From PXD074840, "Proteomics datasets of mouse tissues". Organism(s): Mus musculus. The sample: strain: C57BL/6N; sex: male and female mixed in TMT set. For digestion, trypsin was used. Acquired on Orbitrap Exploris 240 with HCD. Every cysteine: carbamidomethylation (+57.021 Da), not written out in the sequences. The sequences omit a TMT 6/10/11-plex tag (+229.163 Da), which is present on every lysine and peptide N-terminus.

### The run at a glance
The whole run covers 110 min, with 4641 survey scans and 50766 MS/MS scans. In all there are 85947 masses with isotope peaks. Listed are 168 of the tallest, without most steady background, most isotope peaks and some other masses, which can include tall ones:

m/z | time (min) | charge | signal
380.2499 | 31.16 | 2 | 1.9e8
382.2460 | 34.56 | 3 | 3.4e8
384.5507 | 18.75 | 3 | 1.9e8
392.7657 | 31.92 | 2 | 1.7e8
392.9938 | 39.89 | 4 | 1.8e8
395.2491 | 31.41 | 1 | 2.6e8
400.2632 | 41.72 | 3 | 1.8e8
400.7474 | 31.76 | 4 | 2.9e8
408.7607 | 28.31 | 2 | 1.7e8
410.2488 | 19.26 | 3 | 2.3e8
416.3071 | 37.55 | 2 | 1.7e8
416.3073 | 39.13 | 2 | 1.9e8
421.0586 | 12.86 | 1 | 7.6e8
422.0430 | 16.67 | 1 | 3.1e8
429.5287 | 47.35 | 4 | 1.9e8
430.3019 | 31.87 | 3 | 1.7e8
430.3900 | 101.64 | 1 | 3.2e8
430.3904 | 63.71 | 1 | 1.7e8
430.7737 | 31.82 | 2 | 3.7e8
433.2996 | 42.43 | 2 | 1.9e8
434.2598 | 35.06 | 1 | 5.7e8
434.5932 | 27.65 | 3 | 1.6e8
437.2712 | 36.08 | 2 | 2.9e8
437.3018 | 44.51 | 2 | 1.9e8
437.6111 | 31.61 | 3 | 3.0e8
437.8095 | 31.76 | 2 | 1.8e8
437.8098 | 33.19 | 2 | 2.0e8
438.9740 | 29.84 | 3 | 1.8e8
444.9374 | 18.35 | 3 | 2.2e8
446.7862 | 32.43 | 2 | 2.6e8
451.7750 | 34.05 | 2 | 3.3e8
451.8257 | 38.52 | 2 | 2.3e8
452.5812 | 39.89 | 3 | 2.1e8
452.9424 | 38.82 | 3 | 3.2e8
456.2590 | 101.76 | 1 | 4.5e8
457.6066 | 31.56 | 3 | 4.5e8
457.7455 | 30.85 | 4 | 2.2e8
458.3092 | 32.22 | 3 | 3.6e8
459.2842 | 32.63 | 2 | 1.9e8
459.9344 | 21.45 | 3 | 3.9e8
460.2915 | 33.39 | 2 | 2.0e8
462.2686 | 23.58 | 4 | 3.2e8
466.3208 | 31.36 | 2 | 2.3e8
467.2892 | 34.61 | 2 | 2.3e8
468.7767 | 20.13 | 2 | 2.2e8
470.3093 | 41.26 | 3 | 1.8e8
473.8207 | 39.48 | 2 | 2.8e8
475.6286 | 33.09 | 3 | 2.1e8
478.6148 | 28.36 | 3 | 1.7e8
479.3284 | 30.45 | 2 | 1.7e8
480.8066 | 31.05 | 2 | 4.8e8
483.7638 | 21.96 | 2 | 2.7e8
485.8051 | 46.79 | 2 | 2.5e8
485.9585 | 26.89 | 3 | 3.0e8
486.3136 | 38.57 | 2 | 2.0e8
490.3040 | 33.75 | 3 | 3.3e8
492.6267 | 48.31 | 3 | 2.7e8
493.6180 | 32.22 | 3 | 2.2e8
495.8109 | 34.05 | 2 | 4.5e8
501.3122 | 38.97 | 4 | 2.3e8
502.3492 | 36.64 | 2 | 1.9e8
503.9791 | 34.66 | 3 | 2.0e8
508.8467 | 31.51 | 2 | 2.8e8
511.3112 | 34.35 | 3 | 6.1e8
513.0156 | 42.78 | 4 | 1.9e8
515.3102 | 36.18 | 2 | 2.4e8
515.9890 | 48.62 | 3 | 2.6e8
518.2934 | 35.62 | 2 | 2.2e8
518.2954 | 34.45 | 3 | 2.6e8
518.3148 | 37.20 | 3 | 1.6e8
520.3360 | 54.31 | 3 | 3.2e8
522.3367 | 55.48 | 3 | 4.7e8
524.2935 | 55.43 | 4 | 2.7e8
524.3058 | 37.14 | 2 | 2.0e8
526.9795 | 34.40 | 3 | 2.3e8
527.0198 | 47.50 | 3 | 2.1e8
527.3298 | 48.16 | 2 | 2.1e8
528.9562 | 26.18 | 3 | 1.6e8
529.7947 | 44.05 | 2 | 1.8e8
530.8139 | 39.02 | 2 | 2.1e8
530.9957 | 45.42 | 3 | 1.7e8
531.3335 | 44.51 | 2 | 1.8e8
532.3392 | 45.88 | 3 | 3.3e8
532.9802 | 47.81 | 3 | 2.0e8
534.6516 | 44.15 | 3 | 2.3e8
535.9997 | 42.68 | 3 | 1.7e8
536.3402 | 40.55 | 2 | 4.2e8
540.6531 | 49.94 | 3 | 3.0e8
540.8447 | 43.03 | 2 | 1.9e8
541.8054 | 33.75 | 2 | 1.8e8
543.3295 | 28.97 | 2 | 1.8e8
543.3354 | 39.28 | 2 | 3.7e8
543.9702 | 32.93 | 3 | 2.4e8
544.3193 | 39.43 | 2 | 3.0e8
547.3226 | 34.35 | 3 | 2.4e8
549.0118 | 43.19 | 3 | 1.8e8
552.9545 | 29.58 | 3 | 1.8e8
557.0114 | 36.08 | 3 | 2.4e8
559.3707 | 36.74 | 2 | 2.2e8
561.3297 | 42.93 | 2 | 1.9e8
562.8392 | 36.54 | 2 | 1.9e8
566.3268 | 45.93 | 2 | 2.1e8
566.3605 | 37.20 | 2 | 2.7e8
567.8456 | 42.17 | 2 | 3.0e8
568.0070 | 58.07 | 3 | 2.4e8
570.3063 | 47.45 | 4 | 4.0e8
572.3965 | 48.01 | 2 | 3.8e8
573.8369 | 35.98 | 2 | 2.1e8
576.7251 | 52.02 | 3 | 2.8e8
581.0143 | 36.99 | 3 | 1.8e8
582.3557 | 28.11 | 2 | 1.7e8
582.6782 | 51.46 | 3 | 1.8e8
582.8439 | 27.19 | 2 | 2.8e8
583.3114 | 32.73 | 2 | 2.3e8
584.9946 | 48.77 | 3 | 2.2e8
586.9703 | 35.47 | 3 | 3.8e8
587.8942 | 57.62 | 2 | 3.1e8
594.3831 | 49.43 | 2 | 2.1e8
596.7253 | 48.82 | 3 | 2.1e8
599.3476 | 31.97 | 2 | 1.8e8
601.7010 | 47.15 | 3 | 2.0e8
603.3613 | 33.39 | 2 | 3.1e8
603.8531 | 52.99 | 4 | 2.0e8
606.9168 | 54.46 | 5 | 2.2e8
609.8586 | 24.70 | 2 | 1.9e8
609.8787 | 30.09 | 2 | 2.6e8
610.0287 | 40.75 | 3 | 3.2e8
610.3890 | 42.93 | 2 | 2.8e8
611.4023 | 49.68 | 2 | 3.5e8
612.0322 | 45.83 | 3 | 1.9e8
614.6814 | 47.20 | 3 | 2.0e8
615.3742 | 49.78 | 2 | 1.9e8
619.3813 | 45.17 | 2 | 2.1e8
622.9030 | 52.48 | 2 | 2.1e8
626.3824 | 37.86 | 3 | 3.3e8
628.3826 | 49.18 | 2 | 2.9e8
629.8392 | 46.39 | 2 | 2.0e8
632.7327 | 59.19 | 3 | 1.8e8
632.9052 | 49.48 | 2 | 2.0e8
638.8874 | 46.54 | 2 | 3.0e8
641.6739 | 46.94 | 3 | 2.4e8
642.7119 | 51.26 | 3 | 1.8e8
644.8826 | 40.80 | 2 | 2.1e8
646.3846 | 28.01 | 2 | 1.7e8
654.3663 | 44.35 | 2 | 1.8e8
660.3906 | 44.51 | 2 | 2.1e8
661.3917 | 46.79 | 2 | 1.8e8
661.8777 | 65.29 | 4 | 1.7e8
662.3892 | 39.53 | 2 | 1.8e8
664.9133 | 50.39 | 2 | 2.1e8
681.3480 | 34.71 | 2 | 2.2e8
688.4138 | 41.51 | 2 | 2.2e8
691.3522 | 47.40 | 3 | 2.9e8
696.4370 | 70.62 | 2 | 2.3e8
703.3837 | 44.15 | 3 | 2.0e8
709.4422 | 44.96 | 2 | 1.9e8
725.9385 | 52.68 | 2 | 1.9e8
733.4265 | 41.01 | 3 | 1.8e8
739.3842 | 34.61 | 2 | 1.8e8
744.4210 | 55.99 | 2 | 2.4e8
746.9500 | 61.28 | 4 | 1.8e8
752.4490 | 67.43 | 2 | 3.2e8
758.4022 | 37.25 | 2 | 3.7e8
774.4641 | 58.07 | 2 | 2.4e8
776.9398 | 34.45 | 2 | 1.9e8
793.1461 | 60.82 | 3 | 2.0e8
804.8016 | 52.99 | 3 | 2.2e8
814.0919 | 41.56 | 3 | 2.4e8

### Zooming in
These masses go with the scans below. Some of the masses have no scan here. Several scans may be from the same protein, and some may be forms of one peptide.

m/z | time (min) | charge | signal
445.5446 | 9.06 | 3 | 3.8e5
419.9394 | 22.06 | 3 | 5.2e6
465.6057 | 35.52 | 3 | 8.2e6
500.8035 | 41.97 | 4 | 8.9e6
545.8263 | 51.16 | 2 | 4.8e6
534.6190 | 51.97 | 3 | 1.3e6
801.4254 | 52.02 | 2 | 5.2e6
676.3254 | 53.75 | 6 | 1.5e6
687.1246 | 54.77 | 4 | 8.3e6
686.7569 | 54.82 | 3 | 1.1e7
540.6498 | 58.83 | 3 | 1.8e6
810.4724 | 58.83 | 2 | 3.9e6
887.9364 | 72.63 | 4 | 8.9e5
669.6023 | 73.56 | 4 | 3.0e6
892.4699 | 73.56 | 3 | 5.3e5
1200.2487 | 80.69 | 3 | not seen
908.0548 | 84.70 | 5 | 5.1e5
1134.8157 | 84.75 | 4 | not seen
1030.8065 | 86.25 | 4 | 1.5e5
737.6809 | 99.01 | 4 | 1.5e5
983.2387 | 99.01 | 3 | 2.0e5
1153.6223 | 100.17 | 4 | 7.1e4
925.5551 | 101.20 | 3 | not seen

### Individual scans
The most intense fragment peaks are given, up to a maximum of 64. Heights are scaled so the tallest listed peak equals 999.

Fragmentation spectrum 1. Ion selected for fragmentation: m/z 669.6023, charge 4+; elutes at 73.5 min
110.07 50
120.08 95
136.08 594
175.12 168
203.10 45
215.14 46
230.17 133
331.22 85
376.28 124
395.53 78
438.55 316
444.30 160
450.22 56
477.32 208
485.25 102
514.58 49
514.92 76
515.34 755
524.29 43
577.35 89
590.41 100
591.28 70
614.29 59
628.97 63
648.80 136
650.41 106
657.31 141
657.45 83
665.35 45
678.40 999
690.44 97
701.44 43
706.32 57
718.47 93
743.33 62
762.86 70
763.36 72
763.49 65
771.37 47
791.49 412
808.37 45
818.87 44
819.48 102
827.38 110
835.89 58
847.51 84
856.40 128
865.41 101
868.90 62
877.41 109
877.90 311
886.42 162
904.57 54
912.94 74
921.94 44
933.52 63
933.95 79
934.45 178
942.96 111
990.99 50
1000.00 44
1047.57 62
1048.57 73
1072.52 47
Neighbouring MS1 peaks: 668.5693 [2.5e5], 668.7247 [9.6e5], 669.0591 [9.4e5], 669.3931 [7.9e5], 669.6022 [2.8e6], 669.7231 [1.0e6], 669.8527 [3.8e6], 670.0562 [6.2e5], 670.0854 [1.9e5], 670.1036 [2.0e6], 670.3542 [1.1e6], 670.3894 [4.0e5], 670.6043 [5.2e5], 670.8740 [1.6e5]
What each peak is:
m/z 120.08: immonium F
m/z 136.08: immonium Y
m/z 175.12: y1+
m/z 215.14: internal IT
m/z 230.17: whole tag
m/z 331.22: b1+
m/z 395.53: y8+++
m/z 438.55: y9+++
m/z 444.30: b2+
m/z 450.22: y6++
m/z 485.25: y3+
m/z 514.58: y11+++
m/z 514.92: y11+++ isotope
m/z 515.34: b3+
m/z 591.28: y13+++
m/z 614.29: y4+
m/z 628.97: y14+++
m/z 648.80: y9-NH3++
m/z 650.41: a4+
m/z 657.31: y9++
m/z 665.35: prec-NH3++++
m/z 678.40: b4+
m/z 706.32: y10-NH3++
m/z 743.33: y5+
m/z 762.86: y11-NH3++
m/z 763.36: y11-NH3++ isotope
m/z 763.49: a5+
m/z 771.37: y11++
m/z 791.49: b5+
m/z 827.38: y12-NH3++
m/z 835.89: y12++
m/z 877.41: y13-H2O++
m/z 877.90: y13-NH3++
m/z 886.42: y13++
m/z 904.57: b6+
m/z 933.95: y14-H2O++
m/z 934.45: y14-NH3++
m/z 942.96: y14++
m/z 990.99: y15-NH3++
m/z 1072.52: y16-NH3++
Sequence: TLAYIITELDEREREEFYR [secure]

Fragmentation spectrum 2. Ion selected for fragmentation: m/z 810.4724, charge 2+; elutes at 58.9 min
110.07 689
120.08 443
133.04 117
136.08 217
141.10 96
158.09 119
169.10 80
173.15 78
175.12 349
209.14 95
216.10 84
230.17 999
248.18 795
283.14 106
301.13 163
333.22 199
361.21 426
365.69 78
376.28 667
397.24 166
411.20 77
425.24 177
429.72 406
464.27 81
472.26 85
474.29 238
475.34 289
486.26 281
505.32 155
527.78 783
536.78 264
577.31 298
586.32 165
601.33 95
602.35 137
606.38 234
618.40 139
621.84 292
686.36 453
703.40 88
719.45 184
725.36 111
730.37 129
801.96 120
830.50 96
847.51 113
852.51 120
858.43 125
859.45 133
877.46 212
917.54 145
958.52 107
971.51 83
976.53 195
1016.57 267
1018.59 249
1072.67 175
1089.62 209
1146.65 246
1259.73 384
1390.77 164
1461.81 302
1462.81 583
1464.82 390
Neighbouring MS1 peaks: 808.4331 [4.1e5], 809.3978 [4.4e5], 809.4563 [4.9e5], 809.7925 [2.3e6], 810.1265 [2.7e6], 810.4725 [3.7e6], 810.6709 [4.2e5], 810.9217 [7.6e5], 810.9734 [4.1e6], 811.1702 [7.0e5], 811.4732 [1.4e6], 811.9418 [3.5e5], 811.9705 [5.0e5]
What each peak is:
m/z 158.09: y1-NH3+
m/z 175.12: y1+
m/z 230.17: whole tag
m/z 333.22: a1+
m/z 361.21: b1+
m/z 474.29: b2+
m/z 602.35: b3+
m/z 703.40: b4+
m/z 801.96: prec-NH3++
m/z 859.45: b6-H2O+
m/z 877.46: b6+
m/z 917.54: y9+
m/z 958.52: b7-H2O+
m/z 976.53: b7+
m/z 1018.59: y10+
m/z 1089.62: b8+
m/z 1146.65: y11+
m/z 1259.73: y12+
Sequence: MLQTSSVLVSGLR [secure]

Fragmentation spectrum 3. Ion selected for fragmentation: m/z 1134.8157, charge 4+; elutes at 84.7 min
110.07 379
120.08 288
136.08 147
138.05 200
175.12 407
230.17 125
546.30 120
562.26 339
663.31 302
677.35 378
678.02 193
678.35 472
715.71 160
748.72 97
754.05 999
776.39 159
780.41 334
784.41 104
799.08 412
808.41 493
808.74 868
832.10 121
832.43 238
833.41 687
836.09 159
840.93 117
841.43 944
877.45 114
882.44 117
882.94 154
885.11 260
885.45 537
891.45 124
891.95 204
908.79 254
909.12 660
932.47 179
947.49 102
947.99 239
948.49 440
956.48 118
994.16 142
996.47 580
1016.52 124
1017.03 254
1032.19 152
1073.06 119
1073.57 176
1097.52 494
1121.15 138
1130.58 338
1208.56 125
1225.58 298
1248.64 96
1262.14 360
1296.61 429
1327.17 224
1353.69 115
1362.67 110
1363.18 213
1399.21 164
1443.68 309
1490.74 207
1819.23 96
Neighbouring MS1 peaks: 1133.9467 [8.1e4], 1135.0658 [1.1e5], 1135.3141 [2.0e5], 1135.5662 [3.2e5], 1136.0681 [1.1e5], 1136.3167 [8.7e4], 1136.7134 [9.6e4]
What each peak is:
m/z 110.07: immonium H
m/z 120.08: immonium F
m/z 136.08: immonium Y
m/z 175.12: y1+
m/z 230.17: whole tag
m/z 546.30: b2+
m/z 562.26: y5+
m/z 663.31: y6+
m/z 677.35: b9++
m/z 678.02: b15+++
m/z 715.71: b16+++
m/z 754.05: b17+++
m/z 776.39: y7+
m/z 780.41: b4+
m/z 808.41: b18+++
m/z 808.74: b18+++ isotope
m/z 833.41: y8+
m/z 840.93: b12++
m/z 841.43: b19+++
m/z 882.44: b13-H2O++
m/z 882.94: b13-NH3++
m/z 885.11: b20+++
m/z 885.45: b20+++ isotope
m/z 891.45: b13++
m/z 891.95: b13++ isotope
m/z 908.79: b21+++
m/z 909.12: b21+++ isotope
m/z 932.47: b22+++
m/z 947.99: b14++
m/z 948.49: b14++ isotope
m/z 994.16: b24+++
m/z 996.47: y9+
m/z 1016.52: b15++
m/z 1017.03: b15++ isotope
m/z 1073.06: b16++
m/z 1073.57: b16++ isotope
m/z 1097.52: y10+
m/z 1130.58: b17++
m/z 1208.56: y11-NH3+
m/z 1225.58: y11+
m/z 1296.61: y12+
m/z 1327.17: b20++
m/z 1353.69: b9+
m/z 1362.67: b21++
m/z 1363.18: b21++ isotope
m/z 1443.68: y13+
m/z 1490.74: b24++
Sequence: RCPHPLTFDVNNTLHLDYVMAAANLFAQTYGLTGSQDR [secure]

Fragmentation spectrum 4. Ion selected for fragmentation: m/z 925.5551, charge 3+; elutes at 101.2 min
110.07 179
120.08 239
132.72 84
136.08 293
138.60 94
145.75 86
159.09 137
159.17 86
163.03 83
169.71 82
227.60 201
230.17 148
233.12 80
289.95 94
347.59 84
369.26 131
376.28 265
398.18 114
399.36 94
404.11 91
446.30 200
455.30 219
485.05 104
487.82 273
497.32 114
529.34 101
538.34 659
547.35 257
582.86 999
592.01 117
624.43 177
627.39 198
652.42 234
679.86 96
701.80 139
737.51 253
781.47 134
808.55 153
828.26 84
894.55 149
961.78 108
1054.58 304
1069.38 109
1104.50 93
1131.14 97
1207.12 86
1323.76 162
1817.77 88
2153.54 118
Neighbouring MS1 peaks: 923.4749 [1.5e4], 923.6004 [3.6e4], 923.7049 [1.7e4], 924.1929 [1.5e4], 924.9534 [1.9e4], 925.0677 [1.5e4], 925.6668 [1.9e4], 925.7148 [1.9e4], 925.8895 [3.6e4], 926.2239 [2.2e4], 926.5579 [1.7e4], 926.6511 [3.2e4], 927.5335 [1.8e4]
What each peak is:
m/z 136.08: immonium Y
m/z 230.17: whole tag
m/z 376.28: y1+
m/z 624.43: b4+
m/z 652.42: y3+
m/z 737.51: b5+
m/z 781.47: y4+
m/z 808.55: b6+
m/z 894.55: y5+
m/z 1054.58: y6+
m/z 1323.76: y9+
Sequence: IIPAIATTTAAVVGLVCLELYK [probable]

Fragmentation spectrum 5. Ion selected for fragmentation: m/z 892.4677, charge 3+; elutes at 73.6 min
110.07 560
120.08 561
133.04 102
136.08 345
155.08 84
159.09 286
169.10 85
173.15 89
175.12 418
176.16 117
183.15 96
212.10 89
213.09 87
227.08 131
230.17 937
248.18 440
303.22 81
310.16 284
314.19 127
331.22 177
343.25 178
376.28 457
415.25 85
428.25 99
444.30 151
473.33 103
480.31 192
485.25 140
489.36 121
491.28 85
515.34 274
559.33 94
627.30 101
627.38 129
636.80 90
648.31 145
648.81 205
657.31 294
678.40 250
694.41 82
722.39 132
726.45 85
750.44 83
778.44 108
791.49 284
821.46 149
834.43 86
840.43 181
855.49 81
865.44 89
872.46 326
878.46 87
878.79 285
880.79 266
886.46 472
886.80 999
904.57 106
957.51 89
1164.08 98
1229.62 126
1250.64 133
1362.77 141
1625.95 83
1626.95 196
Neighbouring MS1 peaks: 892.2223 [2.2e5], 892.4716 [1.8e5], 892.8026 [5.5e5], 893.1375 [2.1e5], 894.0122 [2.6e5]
The same neutral mass as scan 1, in a different charge state and at about the same time. Recurring here: scan 1's b2+, b3+, b4+, b5+, b6+, y1+, y3+ and y9++.
What each peak is:
m/z 120.08: immonium F
m/z 136.08: immonium Y
m/z 175.12: y1+
m/z 230.17: whole tag
m/z 303.22: a1+
m/z 331.22: b1+
m/z 444.30: b2+
m/z 485.25: y3+
m/z 491.28: internal YIIT
m/z 515.34: b3+
m/z 648.31: y9-H2O++
m/z 648.81: y9-NH3++
m/z 657.31: y9++
m/z 678.40: b4+
m/z 791.49: b5+
m/z 886.46: prec-H2O+++
m/z 886.80: prec-NH3+++
m/z 904.57: b6+
m/z 1164.08: y18-H2O++
m/z 1362.77: b10+
Sequence: TLAYIITELDEREREEFYR [secure]

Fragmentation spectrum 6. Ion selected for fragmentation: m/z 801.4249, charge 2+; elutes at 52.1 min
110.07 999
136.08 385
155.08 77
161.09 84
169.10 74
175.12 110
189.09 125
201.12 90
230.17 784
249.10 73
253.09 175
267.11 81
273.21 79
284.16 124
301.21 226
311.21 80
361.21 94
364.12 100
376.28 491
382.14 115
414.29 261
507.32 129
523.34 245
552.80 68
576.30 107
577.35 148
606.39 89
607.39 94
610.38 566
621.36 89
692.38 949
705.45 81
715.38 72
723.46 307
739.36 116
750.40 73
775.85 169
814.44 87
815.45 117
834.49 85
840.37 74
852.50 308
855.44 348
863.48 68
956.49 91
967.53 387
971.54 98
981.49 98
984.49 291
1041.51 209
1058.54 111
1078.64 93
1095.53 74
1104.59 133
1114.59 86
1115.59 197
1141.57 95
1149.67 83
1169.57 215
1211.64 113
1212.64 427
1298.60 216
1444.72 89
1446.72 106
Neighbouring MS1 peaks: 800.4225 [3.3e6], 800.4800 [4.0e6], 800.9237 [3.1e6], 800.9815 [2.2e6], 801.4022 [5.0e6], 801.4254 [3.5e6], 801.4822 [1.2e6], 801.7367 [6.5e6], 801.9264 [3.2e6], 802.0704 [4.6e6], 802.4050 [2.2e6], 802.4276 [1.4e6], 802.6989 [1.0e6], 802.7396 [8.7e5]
What each peak is:
m/z 136.08: immonium Y
m/z 230.17: whole tag
m/z 361.21: b1+
m/z 376.28: y1+
m/z 507.32: y2+
m/z 576.30: b3+
m/z 621.36: y3+
m/z 739.36: b4+
m/z 750.40: y4+
m/z 863.48: y5+
m/z 981.49: b6+
m/z 1095.53: b7+
Sequence: MSQYLENMK [probable]
Probable second peptide in the scan: ALYDYEGQEHDELSFK/3 at m/z 801.40, with b2+ 414.29, y2+ 523.34, b3+ 577.35, y3+ 610.38, b4+ 692.38, y4+ 723.46, y5+ 852.50, b5+ 855.44, y6+ 967.53, b6+ 984.49, b7+ 1041.51, y7+ 1104.59, b8+ 1169.57, b9+ 1298.60

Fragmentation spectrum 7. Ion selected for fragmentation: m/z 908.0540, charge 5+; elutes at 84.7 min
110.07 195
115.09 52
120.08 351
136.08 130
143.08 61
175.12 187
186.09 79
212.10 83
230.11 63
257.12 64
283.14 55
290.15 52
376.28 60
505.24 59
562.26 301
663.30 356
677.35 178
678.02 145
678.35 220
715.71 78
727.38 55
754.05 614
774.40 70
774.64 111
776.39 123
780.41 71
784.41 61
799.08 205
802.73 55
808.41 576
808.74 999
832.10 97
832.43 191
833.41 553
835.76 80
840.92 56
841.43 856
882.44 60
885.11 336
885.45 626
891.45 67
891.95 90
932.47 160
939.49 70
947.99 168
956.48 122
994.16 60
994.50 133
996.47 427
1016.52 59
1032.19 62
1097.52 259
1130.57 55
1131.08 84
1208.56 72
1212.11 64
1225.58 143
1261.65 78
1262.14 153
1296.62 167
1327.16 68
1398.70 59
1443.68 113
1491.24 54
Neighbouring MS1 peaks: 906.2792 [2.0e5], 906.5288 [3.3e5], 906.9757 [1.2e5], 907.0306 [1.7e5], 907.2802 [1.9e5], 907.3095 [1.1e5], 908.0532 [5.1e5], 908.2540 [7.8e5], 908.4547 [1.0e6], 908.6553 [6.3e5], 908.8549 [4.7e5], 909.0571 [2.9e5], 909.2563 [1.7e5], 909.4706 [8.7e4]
Same neutral mass as scan 3, at another charge and at about the same time. Shared peaks include scan 3's y6+, y7+, y8+, y9+, y10+, y11+, y12+ and y13+.
What each peak is:
m/z 110.07: immonium H
m/z 115.09: internal AA-CO
m/z 120.08: immonium F
m/z 136.08: immonium Y
m/z 143.08: internal AA
m/z 175.12: y1+
m/z 186.09: internal AN
m/z 212.10: internal QT-H2O
m/z 230.11: internal QT
m/z 257.12: internal AAN
m/z 290.15: y2+
m/z 505.24: y4+
m/z 562.26: y5+
m/z 663.30: y6+
m/z 677.35: b9++
m/z 678.02: b15+++
m/z 678.35: b15+++ isotope
m/z 715.71: b16+++
m/z 754.05: b17+++
m/z 776.39: y7+
m/z 780.41: b4+
m/z 808.41: b18+++
m/z 808.74: b18+++ isotope
m/z 833.41: y8+
m/z 840.92: b12++
m/z 841.43: b19+++
m/z 882.44: b13-H2O++
m/z 885.11: b20+++
m/z 885.45: b20+++ isotope
m/z 891.45: b13++
m/z 891.95: b13++ isotope
m/z 932.47: b22+++
m/z 939.49: b14-NH3++
m/z 947.99: b14++
m/z 994.16: b24+++
m/z 994.50: b24+++ isotope
m/z 996.47: y9+
m/z 1016.52: b15++
m/z 1097.52: y10+
m/z 1130.57: b17++
m/z 1131.08: b17++ isotope
m/z 1208.56: y11-NH3+
m/z 1212.11: b18++
m/z 1225.58: y11+
m/z 1261.65: b19++
m/z 1262.14: b19++ isotope
m/z 1296.62: y12+
m/z 1327.16: b20++
m/z 1443.68: y13+
Sequence: RCPHPLTFDVNNTLHLDYVMAAANLFAQTYGLTGSQDR [secure]

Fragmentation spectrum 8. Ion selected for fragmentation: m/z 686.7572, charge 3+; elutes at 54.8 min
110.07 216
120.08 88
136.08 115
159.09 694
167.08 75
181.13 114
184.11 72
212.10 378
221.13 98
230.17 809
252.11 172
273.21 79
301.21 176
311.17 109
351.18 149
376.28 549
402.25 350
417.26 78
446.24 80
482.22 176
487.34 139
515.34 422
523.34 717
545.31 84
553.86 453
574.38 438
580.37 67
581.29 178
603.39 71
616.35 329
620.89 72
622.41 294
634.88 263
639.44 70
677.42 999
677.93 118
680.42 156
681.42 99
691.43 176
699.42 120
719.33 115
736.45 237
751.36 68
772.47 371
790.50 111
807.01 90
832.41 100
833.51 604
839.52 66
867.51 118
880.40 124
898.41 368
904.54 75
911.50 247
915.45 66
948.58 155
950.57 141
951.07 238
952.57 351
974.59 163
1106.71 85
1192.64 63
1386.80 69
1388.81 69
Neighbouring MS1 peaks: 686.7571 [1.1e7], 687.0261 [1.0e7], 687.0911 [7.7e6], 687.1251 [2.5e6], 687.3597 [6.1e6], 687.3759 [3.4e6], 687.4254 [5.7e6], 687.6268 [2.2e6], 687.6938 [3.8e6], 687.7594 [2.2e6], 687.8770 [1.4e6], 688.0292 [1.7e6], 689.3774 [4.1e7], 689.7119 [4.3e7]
What each peak is:
m/z 120.08: immonium F
m/z 230.17: whole tag
m/z 273.21: a1+
m/z 301.21: b1+
m/z 376.28: y1+
m/z 402.25: b2+
m/z 487.34: a3+
m/z 515.34: b3+
m/z 523.34: y2+
m/z 574.38: y6++
m/z 580.37: y3+
m/z 634.88: b8++
m/z 677.42: y4+
m/z 680.42: y8++
m/z 681.42: b5-H2O+
m/z 691.43: b9++
m/z 699.42: b5+
m/z 772.47: y10++
m/z 790.50: y5+
m/z 867.51: internal PSPDKL
m/z 911.50: b7+
Sequence: ATLPSPDKLPGFK [secure]

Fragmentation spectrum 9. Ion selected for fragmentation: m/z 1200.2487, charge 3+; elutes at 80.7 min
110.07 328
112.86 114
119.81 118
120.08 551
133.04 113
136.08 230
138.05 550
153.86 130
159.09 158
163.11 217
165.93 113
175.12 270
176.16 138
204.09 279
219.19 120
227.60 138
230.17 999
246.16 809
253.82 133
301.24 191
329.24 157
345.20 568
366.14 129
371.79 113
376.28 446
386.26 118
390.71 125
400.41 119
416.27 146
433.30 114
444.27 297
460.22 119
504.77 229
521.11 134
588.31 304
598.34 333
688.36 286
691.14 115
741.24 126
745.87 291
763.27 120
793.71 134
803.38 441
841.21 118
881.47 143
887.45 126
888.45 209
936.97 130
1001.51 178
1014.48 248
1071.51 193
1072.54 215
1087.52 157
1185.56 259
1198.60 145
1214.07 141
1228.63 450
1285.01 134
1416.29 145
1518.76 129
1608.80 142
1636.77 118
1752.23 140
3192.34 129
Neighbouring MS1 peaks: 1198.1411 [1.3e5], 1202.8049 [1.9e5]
What each peak is:
m/z 120.08: immonium F
m/z 136.08: immonium Y
m/z 175.12: y1+
m/z 230.17: whole tag
m/z 246.16: y2+
m/z 301.24: a1+
m/z 329.24: b1+
m/z 386.26: b2+
m/z 588.31: y5+
m/z 598.34: b4+
m/z 688.36: b10++
m/z 745.87: b11++
m/z 803.38: b12++
m/z 887.45: y8+
m/z 888.45: y8+ isotope
m/z 1001.51: y9+
m/z 1014.48: b15++
m/z 1071.51: b16++
m/z 1072.54: y10+
m/z 1185.56: b18++
m/z 1214.07: b19++
m/z 1228.63: y12+
Sequence: VGPDTERIYDDDFFQNLDGVANALDNIDAR as its M+1 isotope [secure]

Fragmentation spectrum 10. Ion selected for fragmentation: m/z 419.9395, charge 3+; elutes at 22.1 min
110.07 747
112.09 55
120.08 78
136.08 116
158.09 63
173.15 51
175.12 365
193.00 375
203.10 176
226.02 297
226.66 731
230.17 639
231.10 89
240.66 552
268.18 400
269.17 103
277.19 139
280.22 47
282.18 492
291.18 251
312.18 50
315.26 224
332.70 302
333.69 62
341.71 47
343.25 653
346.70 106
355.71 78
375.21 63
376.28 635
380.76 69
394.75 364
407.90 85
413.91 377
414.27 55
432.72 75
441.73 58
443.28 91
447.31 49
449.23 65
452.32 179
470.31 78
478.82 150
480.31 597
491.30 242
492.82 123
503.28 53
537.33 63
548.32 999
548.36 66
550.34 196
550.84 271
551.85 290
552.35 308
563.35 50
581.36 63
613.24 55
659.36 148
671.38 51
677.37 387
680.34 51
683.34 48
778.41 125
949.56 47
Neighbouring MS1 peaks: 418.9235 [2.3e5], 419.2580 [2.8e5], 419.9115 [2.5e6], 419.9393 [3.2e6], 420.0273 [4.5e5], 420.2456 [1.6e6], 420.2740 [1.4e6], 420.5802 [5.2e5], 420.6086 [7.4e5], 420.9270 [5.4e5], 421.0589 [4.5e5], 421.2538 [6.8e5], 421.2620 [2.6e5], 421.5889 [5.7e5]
What each peak is:
m/z 112.09: immonium R-NH3
m/z 158.09: y1-NH3+
m/z 175.12: y1+
m/z 230.17: whole tag
m/z 394.75: b3++
m/z 414.27: prec-NH3+++
m/z 443.28: b4++
m/z 470.31: y4+
m/z 492.82: b5++
m/z 671.38: y6+
Sequence: KSNPVVR [probable]

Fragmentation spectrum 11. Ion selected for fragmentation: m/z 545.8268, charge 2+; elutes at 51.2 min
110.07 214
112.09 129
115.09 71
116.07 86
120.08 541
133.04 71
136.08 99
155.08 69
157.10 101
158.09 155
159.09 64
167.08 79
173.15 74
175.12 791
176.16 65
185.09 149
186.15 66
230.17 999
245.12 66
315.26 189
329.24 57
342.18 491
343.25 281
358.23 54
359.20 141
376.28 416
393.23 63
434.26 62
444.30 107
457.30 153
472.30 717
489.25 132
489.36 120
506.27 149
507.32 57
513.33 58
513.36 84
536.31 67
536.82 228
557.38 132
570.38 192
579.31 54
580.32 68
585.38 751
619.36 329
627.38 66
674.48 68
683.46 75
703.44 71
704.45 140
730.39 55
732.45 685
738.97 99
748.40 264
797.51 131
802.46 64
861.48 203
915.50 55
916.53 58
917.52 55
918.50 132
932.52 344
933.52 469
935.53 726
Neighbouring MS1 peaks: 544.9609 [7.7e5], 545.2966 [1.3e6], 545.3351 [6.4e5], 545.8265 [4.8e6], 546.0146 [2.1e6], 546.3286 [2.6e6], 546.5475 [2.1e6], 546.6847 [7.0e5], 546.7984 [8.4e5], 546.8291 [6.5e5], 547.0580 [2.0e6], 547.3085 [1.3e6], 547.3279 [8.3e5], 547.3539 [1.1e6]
What each peak is:
m/z 112.09: immonium R-NH3
m/z 120.08: immonium F
m/z 157.10: internal PS-CO
m/z 158.09: y1-NH3+
m/z 167.08: internal PS-H2O
m/z 175.12: y1+
m/z 185.09: internal PS
m/z 230.17: whole tag
m/z 245.12: y2-NH3+
m/z 315.26: a1+
m/z 342.18: y3-NH3+
m/z 343.25: b1+
m/z 359.20: y3+
m/z 444.30: a2+
m/z 472.30: b2+
m/z 489.25: y4-NH3+
m/z 506.27: y4+
m/z 536.82: prec-H2O++
m/z 557.38: a3+
m/z 585.38: b3+
m/z 619.36: y5+
m/z 704.45: a4+
m/z 730.39: y6-H2O+
m/z 732.45: b4+
m/z 748.40: y6+
m/z 916.53: b6+
Sequence: IEIFPSR [secure]

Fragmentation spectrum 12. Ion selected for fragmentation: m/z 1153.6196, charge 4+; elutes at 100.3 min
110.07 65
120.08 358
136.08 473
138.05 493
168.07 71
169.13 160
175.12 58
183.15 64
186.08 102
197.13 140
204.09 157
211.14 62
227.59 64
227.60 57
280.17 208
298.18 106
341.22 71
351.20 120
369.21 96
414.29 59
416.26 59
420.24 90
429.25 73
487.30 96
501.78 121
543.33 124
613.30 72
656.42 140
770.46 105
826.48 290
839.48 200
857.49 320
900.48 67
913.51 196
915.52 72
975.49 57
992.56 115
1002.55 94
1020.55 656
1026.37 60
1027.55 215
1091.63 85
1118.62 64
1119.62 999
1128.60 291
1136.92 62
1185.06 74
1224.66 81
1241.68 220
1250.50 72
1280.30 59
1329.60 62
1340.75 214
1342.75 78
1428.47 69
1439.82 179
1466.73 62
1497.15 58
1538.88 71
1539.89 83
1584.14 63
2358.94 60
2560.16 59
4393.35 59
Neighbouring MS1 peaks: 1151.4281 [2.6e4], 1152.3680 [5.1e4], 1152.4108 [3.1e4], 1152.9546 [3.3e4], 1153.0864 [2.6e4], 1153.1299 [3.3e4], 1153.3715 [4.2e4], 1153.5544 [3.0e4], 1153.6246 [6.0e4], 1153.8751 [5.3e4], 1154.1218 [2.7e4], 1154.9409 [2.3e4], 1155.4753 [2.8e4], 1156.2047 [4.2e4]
What each peak is:
m/z 120.08: immonium F
m/z 136.08: immonium Y
m/z 169.13: internal VP-CO
m/z 175.12: y1+
m/z 183.15: internal PL-CO
m/z 197.13: internal VP
m/z 211.14: internal PL
m/z 280.17: internal PVT-H2O
m/z 298.18: internal PVT
m/z 369.21: internal PVTA
m/z 414.29: b2+
m/z 416.26: y3+
m/z 487.30: y4+
m/z 543.33: b3+
m/z 656.42: b4+
m/z 770.46: b5+
m/z 826.48: y7+
m/z 839.48: b6-H2O+
m/z 857.49: b6+
m/z 913.51: y8+
m/z 992.56: a7+
m/z 1002.55: b7-H2O+
m/z 1020.55: b7+
m/z 1027.55: y9+
m/z 1091.63: a8+
m/z 1119.62: b8+
m/z 1128.60: y10+
m/z 1224.66: y11-NH3+
m/z 1241.68: y11+
m/z 1340.75: y12+
m/z 1439.82: y13+
m/z 1538.88: y14+
m/z 1539.89: y14+ isotope
Sequence: LAELNSYVPVTAYTGPLVEDFLSSFQVVVLTNSPLEAQLR as its M+2 isotope [uncertain]; alternatively LAELNSYVPVTAYTGPLVEDFLSSFQ(+0.98)VVVLTNSPLEAQLR as its M+1 isotope [uncertain]

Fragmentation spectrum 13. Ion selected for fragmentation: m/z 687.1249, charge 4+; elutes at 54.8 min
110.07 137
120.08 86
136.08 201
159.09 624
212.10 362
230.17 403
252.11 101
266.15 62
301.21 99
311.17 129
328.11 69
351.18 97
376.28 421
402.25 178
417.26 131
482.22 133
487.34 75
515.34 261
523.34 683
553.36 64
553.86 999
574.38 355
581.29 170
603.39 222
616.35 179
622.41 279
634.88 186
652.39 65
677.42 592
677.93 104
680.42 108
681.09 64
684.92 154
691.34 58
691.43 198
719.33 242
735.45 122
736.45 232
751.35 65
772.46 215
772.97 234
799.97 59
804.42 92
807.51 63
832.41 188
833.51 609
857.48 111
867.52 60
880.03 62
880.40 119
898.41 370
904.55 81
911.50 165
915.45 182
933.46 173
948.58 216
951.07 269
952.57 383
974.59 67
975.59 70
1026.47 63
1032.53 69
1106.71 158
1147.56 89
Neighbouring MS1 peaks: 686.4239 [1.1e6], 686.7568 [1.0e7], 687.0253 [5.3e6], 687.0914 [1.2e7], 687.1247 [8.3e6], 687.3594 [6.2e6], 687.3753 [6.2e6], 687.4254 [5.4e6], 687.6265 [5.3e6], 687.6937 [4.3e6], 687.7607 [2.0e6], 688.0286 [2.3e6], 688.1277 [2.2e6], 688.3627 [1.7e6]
What each peak is: none made
Sequence: no confident match

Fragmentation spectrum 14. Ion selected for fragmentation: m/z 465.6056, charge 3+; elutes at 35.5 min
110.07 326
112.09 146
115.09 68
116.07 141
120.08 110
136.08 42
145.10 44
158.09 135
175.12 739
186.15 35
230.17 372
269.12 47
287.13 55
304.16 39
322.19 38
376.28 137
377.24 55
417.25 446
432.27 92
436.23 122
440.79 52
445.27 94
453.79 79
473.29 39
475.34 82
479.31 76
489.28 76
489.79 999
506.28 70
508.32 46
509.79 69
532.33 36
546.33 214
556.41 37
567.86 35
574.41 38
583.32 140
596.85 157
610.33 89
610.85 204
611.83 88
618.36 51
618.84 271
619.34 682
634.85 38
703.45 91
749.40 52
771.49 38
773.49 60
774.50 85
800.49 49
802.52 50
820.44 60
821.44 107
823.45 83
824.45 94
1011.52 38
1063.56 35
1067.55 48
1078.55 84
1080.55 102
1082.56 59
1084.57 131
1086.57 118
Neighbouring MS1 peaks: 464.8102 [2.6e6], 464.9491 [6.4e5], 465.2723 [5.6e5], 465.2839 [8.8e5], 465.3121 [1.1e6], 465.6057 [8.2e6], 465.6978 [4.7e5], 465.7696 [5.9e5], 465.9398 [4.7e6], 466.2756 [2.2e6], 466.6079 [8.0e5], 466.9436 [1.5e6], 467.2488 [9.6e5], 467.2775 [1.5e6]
What each peak is:
m/z 112.09: immonium R-NH3
m/z 120.08: immonium F
m/z 158.09: y1-NH3+
m/z 175.12: y1+
m/z 230.17: whole tag
m/z 287.13: y2-NH3+
m/z 304.16: y2+
m/z 377.24: b1+
m/z 417.25: y3+
m/z 432.27: b3++
m/z 445.27: y5++
m/z 489.79: b4++
m/z 506.28: b2+
m/z 509.79: y6++
m/z 546.33: b5++
m/z 610.85: b6++
Sequence: FEKDLER [secure]

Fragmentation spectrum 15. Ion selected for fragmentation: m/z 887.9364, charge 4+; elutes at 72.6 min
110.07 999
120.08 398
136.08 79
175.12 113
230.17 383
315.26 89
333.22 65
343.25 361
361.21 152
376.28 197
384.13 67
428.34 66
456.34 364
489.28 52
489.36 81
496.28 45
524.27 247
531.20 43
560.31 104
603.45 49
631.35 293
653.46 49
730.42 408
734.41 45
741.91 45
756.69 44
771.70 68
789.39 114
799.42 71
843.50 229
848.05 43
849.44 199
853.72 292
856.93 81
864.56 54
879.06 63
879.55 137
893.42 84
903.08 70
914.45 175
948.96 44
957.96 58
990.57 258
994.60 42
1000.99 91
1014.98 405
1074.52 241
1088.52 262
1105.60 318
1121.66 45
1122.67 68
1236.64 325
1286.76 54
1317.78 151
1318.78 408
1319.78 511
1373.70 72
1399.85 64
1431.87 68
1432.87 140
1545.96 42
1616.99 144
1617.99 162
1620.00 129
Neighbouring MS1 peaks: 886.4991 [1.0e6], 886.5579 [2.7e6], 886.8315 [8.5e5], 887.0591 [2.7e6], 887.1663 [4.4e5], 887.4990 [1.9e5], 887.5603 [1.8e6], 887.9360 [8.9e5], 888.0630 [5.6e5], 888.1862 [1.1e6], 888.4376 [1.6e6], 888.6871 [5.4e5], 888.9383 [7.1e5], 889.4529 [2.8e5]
What each peak is:
m/z 110.07: immonium H
m/z 120.08: immonium F
m/z 136.08: immonium Y
m/z 175.12: y1+
m/z 230.17: whole tag
m/z 333.22: a1+
m/z 361.21: b1+
m/z 384.13: internal HMD
m/z 489.28: y4+
m/z 496.28: a2+
m/z 524.27: b2+
m/z 531.20: internal FHMD
m/z 560.31: y5+
m/z 631.35: y6+
m/z 730.42: y7+
m/z 734.41: b4+
m/z 741.91: b8++
m/z 771.70: b15+++
m/z 799.42: b9++
m/z 843.50: y8+
m/z 849.44: b5+
m/z 853.72: b17+++
m/z 856.93: b10++
m/z 914.45: b11++
m/z 948.96: b12-H2O++
m/z 957.96: b12++
m/z 990.57: y9+
m/z 1014.98: b13++
m/z 1088.52: b14++
m/z 1105.60: y10+
m/z 1236.64: y11+
m/z 1373.70: y12+
Sequence: MYPIDFEKDDDSNFHMDFIVAASNLR [secure]

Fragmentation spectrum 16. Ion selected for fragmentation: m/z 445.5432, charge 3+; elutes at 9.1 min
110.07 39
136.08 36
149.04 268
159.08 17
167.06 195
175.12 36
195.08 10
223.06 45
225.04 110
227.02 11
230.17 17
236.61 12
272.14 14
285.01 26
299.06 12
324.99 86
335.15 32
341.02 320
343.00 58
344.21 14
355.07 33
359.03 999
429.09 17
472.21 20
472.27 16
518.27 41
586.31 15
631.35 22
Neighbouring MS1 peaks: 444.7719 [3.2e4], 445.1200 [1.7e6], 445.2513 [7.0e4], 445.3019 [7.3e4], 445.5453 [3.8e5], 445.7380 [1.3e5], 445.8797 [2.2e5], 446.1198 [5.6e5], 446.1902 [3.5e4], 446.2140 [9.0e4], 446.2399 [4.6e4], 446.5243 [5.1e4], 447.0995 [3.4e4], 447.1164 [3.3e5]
What each peak is:
m/z 110.07: immonium H
m/z 136.08: immonium Y
m/z 175.12: y1+
m/z 230.17: whole tag
m/z 236.61: y3++
m/z 335.15: y2+
m/z 344.21: b1+
m/z 472.21: y3+
m/z 472.27: b2+
m/z 586.31: b3+
Sequence: NQNNYHCR [probable]

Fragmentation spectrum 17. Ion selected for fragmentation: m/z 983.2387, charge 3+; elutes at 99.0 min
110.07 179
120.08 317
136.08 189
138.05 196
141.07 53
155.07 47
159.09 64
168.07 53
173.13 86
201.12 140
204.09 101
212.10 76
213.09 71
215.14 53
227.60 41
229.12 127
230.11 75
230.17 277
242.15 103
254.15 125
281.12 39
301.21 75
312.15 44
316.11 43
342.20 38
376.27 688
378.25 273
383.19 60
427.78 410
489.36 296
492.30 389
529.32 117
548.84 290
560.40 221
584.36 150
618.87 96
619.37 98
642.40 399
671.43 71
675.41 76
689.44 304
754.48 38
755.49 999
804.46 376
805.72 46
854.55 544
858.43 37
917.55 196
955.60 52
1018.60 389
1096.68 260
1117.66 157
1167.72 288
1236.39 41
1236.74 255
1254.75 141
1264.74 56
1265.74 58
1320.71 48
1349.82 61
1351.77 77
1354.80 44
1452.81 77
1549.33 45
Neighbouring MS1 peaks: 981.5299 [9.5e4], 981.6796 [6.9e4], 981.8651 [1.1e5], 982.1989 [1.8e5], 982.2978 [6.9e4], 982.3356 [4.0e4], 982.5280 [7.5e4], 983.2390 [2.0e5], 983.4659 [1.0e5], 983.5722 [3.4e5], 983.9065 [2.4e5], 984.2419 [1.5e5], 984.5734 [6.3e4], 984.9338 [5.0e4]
What each peak is:
m/z 120.08: immonium F
m/z 173.13: internal SL-CO
m/z 201.12: internal SL
m/z 212.10: internal QT-H2O
m/z 215.14: internal TL
m/z 229.12: internal VE
m/z 230.11: internal QT
m/z 230.17: whole tag
m/z 242.15: internal LQ
m/z 301.21: b1+
m/z 316.11: internal DEA
m/z 342.20: internal VEL
m/z 376.27: y1+
m/z 489.36: y2+
m/z 529.32: b3+
m/z 560.40: y3+
m/z 642.40: b4+
m/z 671.43: y4-H2O+
m/z 689.44: y4+
m/z 755.49: b5+
m/z 804.46: y5+
m/z 854.55: b6+
m/z 917.55: y6+
m/z 1018.60: y7+
m/z 1096.68: b8+
m/z 1117.66: y8+
m/z 1167.72: b9+
m/z 1236.74: b10-H2O+
m/z 1254.75: b10+
m/z 1264.74: y9+
m/z 1265.74: y9+ isotope
m/z 1349.82: b11-H2O+
m/z 1351.77: y10+
m/z 1452.81: y11+
Sequence: AVELLVELASLQTSFVTLDEAIK [secure]

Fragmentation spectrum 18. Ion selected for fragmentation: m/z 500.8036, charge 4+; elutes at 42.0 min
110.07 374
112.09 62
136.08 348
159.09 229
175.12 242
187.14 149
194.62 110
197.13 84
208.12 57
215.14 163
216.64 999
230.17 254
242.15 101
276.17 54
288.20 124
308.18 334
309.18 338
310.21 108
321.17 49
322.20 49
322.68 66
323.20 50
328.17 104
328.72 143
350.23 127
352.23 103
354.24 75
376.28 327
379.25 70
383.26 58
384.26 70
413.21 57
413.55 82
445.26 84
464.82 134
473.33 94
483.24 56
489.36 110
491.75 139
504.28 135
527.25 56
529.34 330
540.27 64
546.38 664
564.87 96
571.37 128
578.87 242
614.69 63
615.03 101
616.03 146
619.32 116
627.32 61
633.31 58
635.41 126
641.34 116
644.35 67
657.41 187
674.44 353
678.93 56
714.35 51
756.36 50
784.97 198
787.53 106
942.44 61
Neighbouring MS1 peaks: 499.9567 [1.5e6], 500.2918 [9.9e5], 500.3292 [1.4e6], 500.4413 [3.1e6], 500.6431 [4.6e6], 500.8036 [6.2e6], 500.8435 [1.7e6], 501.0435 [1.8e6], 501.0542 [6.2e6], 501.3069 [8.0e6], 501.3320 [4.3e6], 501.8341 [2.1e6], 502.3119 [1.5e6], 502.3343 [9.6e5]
What each peak is:
m/z 112.09: immonium R-NH3
m/z 175.12: y1+
m/z 208.12: y3-NH3++
m/z 216.64: y3++
m/z 230.17: whole tag
m/z 322.68: y5++
m/z 464.82: b4++
m/z 529.34: b5++
m/z 571.37: b3+
m/z 578.87: b6++
m/z 627.32: y5-NH3+
m/z 635.41: b7++
m/z 644.35: y5+
m/z 678.93: b8++
m/z 714.35: y6-NH3+
m/z 784.97: b10++
Sequence: LIDKEVISPDTRR [secure]
Probable second peptide in the scan: SQHERDPWYQWDHSELR/5 at m/z 500.44, with y2+ 288.20, b2+ 445.26, y4+ 504.28, y5+ 641.34, y6+ 756.36, y7+ 942.44

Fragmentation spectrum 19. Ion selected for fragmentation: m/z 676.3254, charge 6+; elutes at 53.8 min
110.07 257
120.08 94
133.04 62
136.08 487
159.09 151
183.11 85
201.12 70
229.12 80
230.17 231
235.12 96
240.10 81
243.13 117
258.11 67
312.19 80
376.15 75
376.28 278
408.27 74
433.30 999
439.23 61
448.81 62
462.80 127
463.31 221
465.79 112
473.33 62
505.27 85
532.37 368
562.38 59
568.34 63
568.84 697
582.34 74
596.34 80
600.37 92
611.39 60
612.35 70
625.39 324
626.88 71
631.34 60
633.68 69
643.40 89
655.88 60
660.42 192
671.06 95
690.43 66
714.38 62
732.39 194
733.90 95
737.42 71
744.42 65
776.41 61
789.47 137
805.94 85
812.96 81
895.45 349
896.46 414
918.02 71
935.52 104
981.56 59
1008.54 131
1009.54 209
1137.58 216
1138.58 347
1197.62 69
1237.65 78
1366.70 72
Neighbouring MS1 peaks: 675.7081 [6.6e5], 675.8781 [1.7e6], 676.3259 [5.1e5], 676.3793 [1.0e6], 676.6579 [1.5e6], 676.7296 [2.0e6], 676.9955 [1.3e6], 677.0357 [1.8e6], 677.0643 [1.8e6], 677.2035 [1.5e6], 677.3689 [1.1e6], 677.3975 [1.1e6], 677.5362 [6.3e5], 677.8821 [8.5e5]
What each peak is:
m/z 110.07: immonium H
m/z 133.04: immonium C(cam)
m/z 136.08: immonium Y
m/z 159.09: immonium W
m/z 230.17: whole tag
m/z 626.88: b9++
m/z 805.94: b12++
Sequence: SLVLQRPQTWGDCVTWACHHWHTQYCNNIR [uncertain]
Probable second peptide in the scan: LQCTYIEVEQVGK/3 at m/z 675.71, with y1+ 376.28, y2+ 433.30, y3+ 532.37, b3+ 631.34, y4+ 660.42, b4+ 732.39, y5+ 789.47, b5+ 895.45, b6+ 1008.54, b7+ 1137.58

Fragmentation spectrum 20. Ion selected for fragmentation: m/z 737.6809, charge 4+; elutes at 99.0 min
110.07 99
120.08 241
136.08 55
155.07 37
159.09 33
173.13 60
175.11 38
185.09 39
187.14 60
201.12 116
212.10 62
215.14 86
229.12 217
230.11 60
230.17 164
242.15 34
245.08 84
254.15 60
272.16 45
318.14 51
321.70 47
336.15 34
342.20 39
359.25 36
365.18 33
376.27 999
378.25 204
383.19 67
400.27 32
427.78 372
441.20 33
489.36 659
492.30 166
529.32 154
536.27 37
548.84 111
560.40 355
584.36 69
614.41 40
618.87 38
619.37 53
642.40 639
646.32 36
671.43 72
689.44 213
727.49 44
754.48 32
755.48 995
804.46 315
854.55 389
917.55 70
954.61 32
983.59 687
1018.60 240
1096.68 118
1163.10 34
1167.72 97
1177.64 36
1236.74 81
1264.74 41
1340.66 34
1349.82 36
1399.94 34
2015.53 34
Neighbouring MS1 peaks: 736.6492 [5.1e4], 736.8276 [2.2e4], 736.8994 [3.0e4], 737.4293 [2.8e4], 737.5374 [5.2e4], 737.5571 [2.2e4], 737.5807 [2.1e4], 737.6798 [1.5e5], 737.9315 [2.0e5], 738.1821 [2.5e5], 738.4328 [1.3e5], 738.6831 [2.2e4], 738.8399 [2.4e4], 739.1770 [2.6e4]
Same neutral mass as scan 17, in a different charge state and at about the same time. Recurring here: that scan's y1+, y2+, y3+, y4+, y5+, y6+, y7+ and y9+.
What each peak is:
m/z 120.08: immonium F
m/z 173.13: internal SL-CO
m/z 187.14: internal TL-CO
m/z 201.12: internal SL
m/z 212.10: internal QT-H2O
m/z 215.14: internal TL
m/z 229.12: internal VE
m/z 230.11: internal QT
m/z 230.17: whole tag
m/z 242.15: internal LQ
m/z 245.08: internal DE
m/z 254.15: internal LAS-H2O
m/z 272.16: internal LAS
m/z 318.14: internal TSF-H2O
m/z 336.15: internal TSF
m/z 342.20: internal VEL
m/z 359.25: y1-NH3+
m/z 376.27: y1+
m/z 400.27: b2+
m/z 489.36: y2+
m/z 529.32: b3+
m/z 560.40: y3+
m/z 614.41: a4+
m/z 642.40: b4+
m/z 671.43: y4-H2O+
m/z 689.44: y4+
m/z 727.49: a5+
m/z 755.48: b5+
m/z 804.46: y5+
m/z 854.55: b6+
m/z 917.55: y6+
m/z 983.59: b7+
m/z 1018.60: y7+
m/z 1096.68: b8+
m/z 1167.72: b9+
m/z 1236.74: b10-H2O+
m/z 1264.74: y9+
m/z 1349.82: b11-H2O+
Sequence: AVELLVELASLQTSFVTLDEAIK [secure]

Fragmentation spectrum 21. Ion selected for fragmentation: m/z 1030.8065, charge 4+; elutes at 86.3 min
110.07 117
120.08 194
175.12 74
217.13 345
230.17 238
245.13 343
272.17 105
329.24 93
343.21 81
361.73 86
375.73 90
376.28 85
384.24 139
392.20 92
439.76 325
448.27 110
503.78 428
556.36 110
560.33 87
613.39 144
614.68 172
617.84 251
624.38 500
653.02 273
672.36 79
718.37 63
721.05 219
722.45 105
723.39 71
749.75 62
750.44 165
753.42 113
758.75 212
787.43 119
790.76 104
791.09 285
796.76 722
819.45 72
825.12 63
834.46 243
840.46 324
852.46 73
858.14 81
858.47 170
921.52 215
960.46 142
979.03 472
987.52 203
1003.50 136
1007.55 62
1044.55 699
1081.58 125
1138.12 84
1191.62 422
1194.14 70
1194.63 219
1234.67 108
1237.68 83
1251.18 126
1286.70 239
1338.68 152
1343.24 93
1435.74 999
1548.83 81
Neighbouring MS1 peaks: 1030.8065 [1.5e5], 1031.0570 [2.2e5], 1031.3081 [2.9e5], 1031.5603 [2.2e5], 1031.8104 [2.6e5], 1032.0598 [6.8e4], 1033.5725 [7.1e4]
What each peak is:
m/z 110.07: immonium H
m/z 120.08: immonium F
m/z 175.12: y1+
m/z 217.13: internal PF-CO
m/z 230.17: whole tag
m/z 245.13: internal PF
m/z 272.17: y2+
m/z 329.24: b1+
m/z 343.21: y3+
m/z 375.73: b5++
m/z 392.20: internal PFF
m/z 439.76: b6++
m/z 503.78: b7++
m/z 556.36: b3+
m/z 560.33: b8++
m/z 613.39: b4+
m/z 614.68: b12+++
m/z 617.84: b9++
m/z 624.38: y6+
m/z 653.02: b13+++
m/z 718.37: y13++
m/z 721.05: b15+++
m/z 722.45: a5+
m/z 723.39: internal DSYK
m/z 750.44: b5+
m/z 753.42: y7+
m/z 758.75: b16+++
m/z 796.76: b17+++
m/z 834.46: b18+++
m/z 840.46: y8+
m/z 858.14: b19+++
m/z 858.47: b19+++ isotope
m/z 921.52: b12++
m/z 979.03: b13++
m/z 987.52: y9+
m/z 1007.55: b14++
m/z 1044.55: y10+
m/z 1081.58: y27+++
m/z 1191.62: y11+
m/z 1194.63: b17++
m/z 1234.67: b9+
m/z 1251.18: b18++
m/z 1286.70: b19++
m/z 1338.68: y12+
m/z 1343.24: b20++
m/z 1435.74: y13+
m/z 1548.83: y14+
Sequence: VVQGHQQLDSYKN(+0.98)GFLNLALPFFGFSEPLAAPR [secure]

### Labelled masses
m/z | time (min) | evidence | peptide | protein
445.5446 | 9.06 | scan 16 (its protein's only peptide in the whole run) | NQNNYHCR | Neu1 (rests on one peptide)
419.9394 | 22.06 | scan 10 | KSNPVVR | Cyb5r3
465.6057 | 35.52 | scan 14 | FEKDLER | Atp6v1d
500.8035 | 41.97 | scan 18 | LIDKEVISPDTRR | Cyb5r3
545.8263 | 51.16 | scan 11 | IEIFPSR | Atp6v1d (or a close relative)
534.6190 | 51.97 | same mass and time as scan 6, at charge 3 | MSQYLENMK | Cyb5r3
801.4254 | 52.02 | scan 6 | MSQYLENMK | Cyb5r3
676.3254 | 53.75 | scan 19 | SLVLQRPQTWGDCVTWACHHWHTQYCNNIR (uncertain) | Uba1, if the peptide is right
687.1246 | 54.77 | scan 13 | not assigned | -
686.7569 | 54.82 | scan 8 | ATLPSPDKLPGFK | Uba1
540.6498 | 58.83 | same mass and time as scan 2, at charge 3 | MLQTSSVLVSGLR | Uba1
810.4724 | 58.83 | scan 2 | MLQTSSVLVSGLR | Uba1
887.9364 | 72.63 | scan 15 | MYPIDFEKDDDSNFHMDFIVAASNLR | Uba1 (or a close relative)
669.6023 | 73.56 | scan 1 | TLAYIITELDEREREEFYR | Atp6v1d
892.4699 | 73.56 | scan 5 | TLAYIITELDEREREEFYR | Atp6v1d
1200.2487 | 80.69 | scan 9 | VGPDTERIYDDDFFQNLDGVANALDNIDAR as its M+1 isotope | Uba1
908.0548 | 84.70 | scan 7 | RCPHPLTFDVNNTLHLDYVMAAANLFAQTYGLTGSQDR | Uba1
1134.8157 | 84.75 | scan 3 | RCPHPLTFDVNNTLHLDYVMAAANLFAQTYGLTGSQDR | Uba1
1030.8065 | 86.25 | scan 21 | VVQGHQQLDSYKN(+0.98)GFLNLALPFFGFSEPLAAPR | Uba1
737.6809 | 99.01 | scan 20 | AVELLVELASLQTSFVTLDEAIK | Atp6v1d
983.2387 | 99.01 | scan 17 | AVELLVELASLQTSFVTLDEAIK | Atp6v1d
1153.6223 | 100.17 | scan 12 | LAELNSYVPVTAYTGPLVEDFLSSFQVVVLTNSPLEAQLR as its M+2 isotope (uncertain) | Uba1
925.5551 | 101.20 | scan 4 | IIPAIATTTAAVVGLVCLELYK | Uba1

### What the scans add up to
- Scans 1, 5, 11, 14, 17 and 20: 4 peptides of V-type proton ATPase subunit D (Atp6v1d, P57746). These scans cover residues 7-13, 141-163, 183-201 and 216-222 of its 247 residues. 1 of the peptides could also come from a close relative.
- Scans 2, 3, 4, 7, 8, 9, 12, 15 and 21: 8 peptides of Ubiquitin-like modifier-activating enzyme 1 (Uba1, Q02053). These scans cover residues 69-81, 135-174, 552-581, 747-784, 831-869 and 890-944 of its 1058 residues. 1 of the peptides could also come from a close relative. Scan 19 may belong here too.
- Scans 6, 10 and 18: 3 peptides of NADH-cytochrome b5 reductase 3 (Cyb5r3, Q9DCN2). These scans cover residues 47-59, 127-135 and 164-170 of its 301 residues.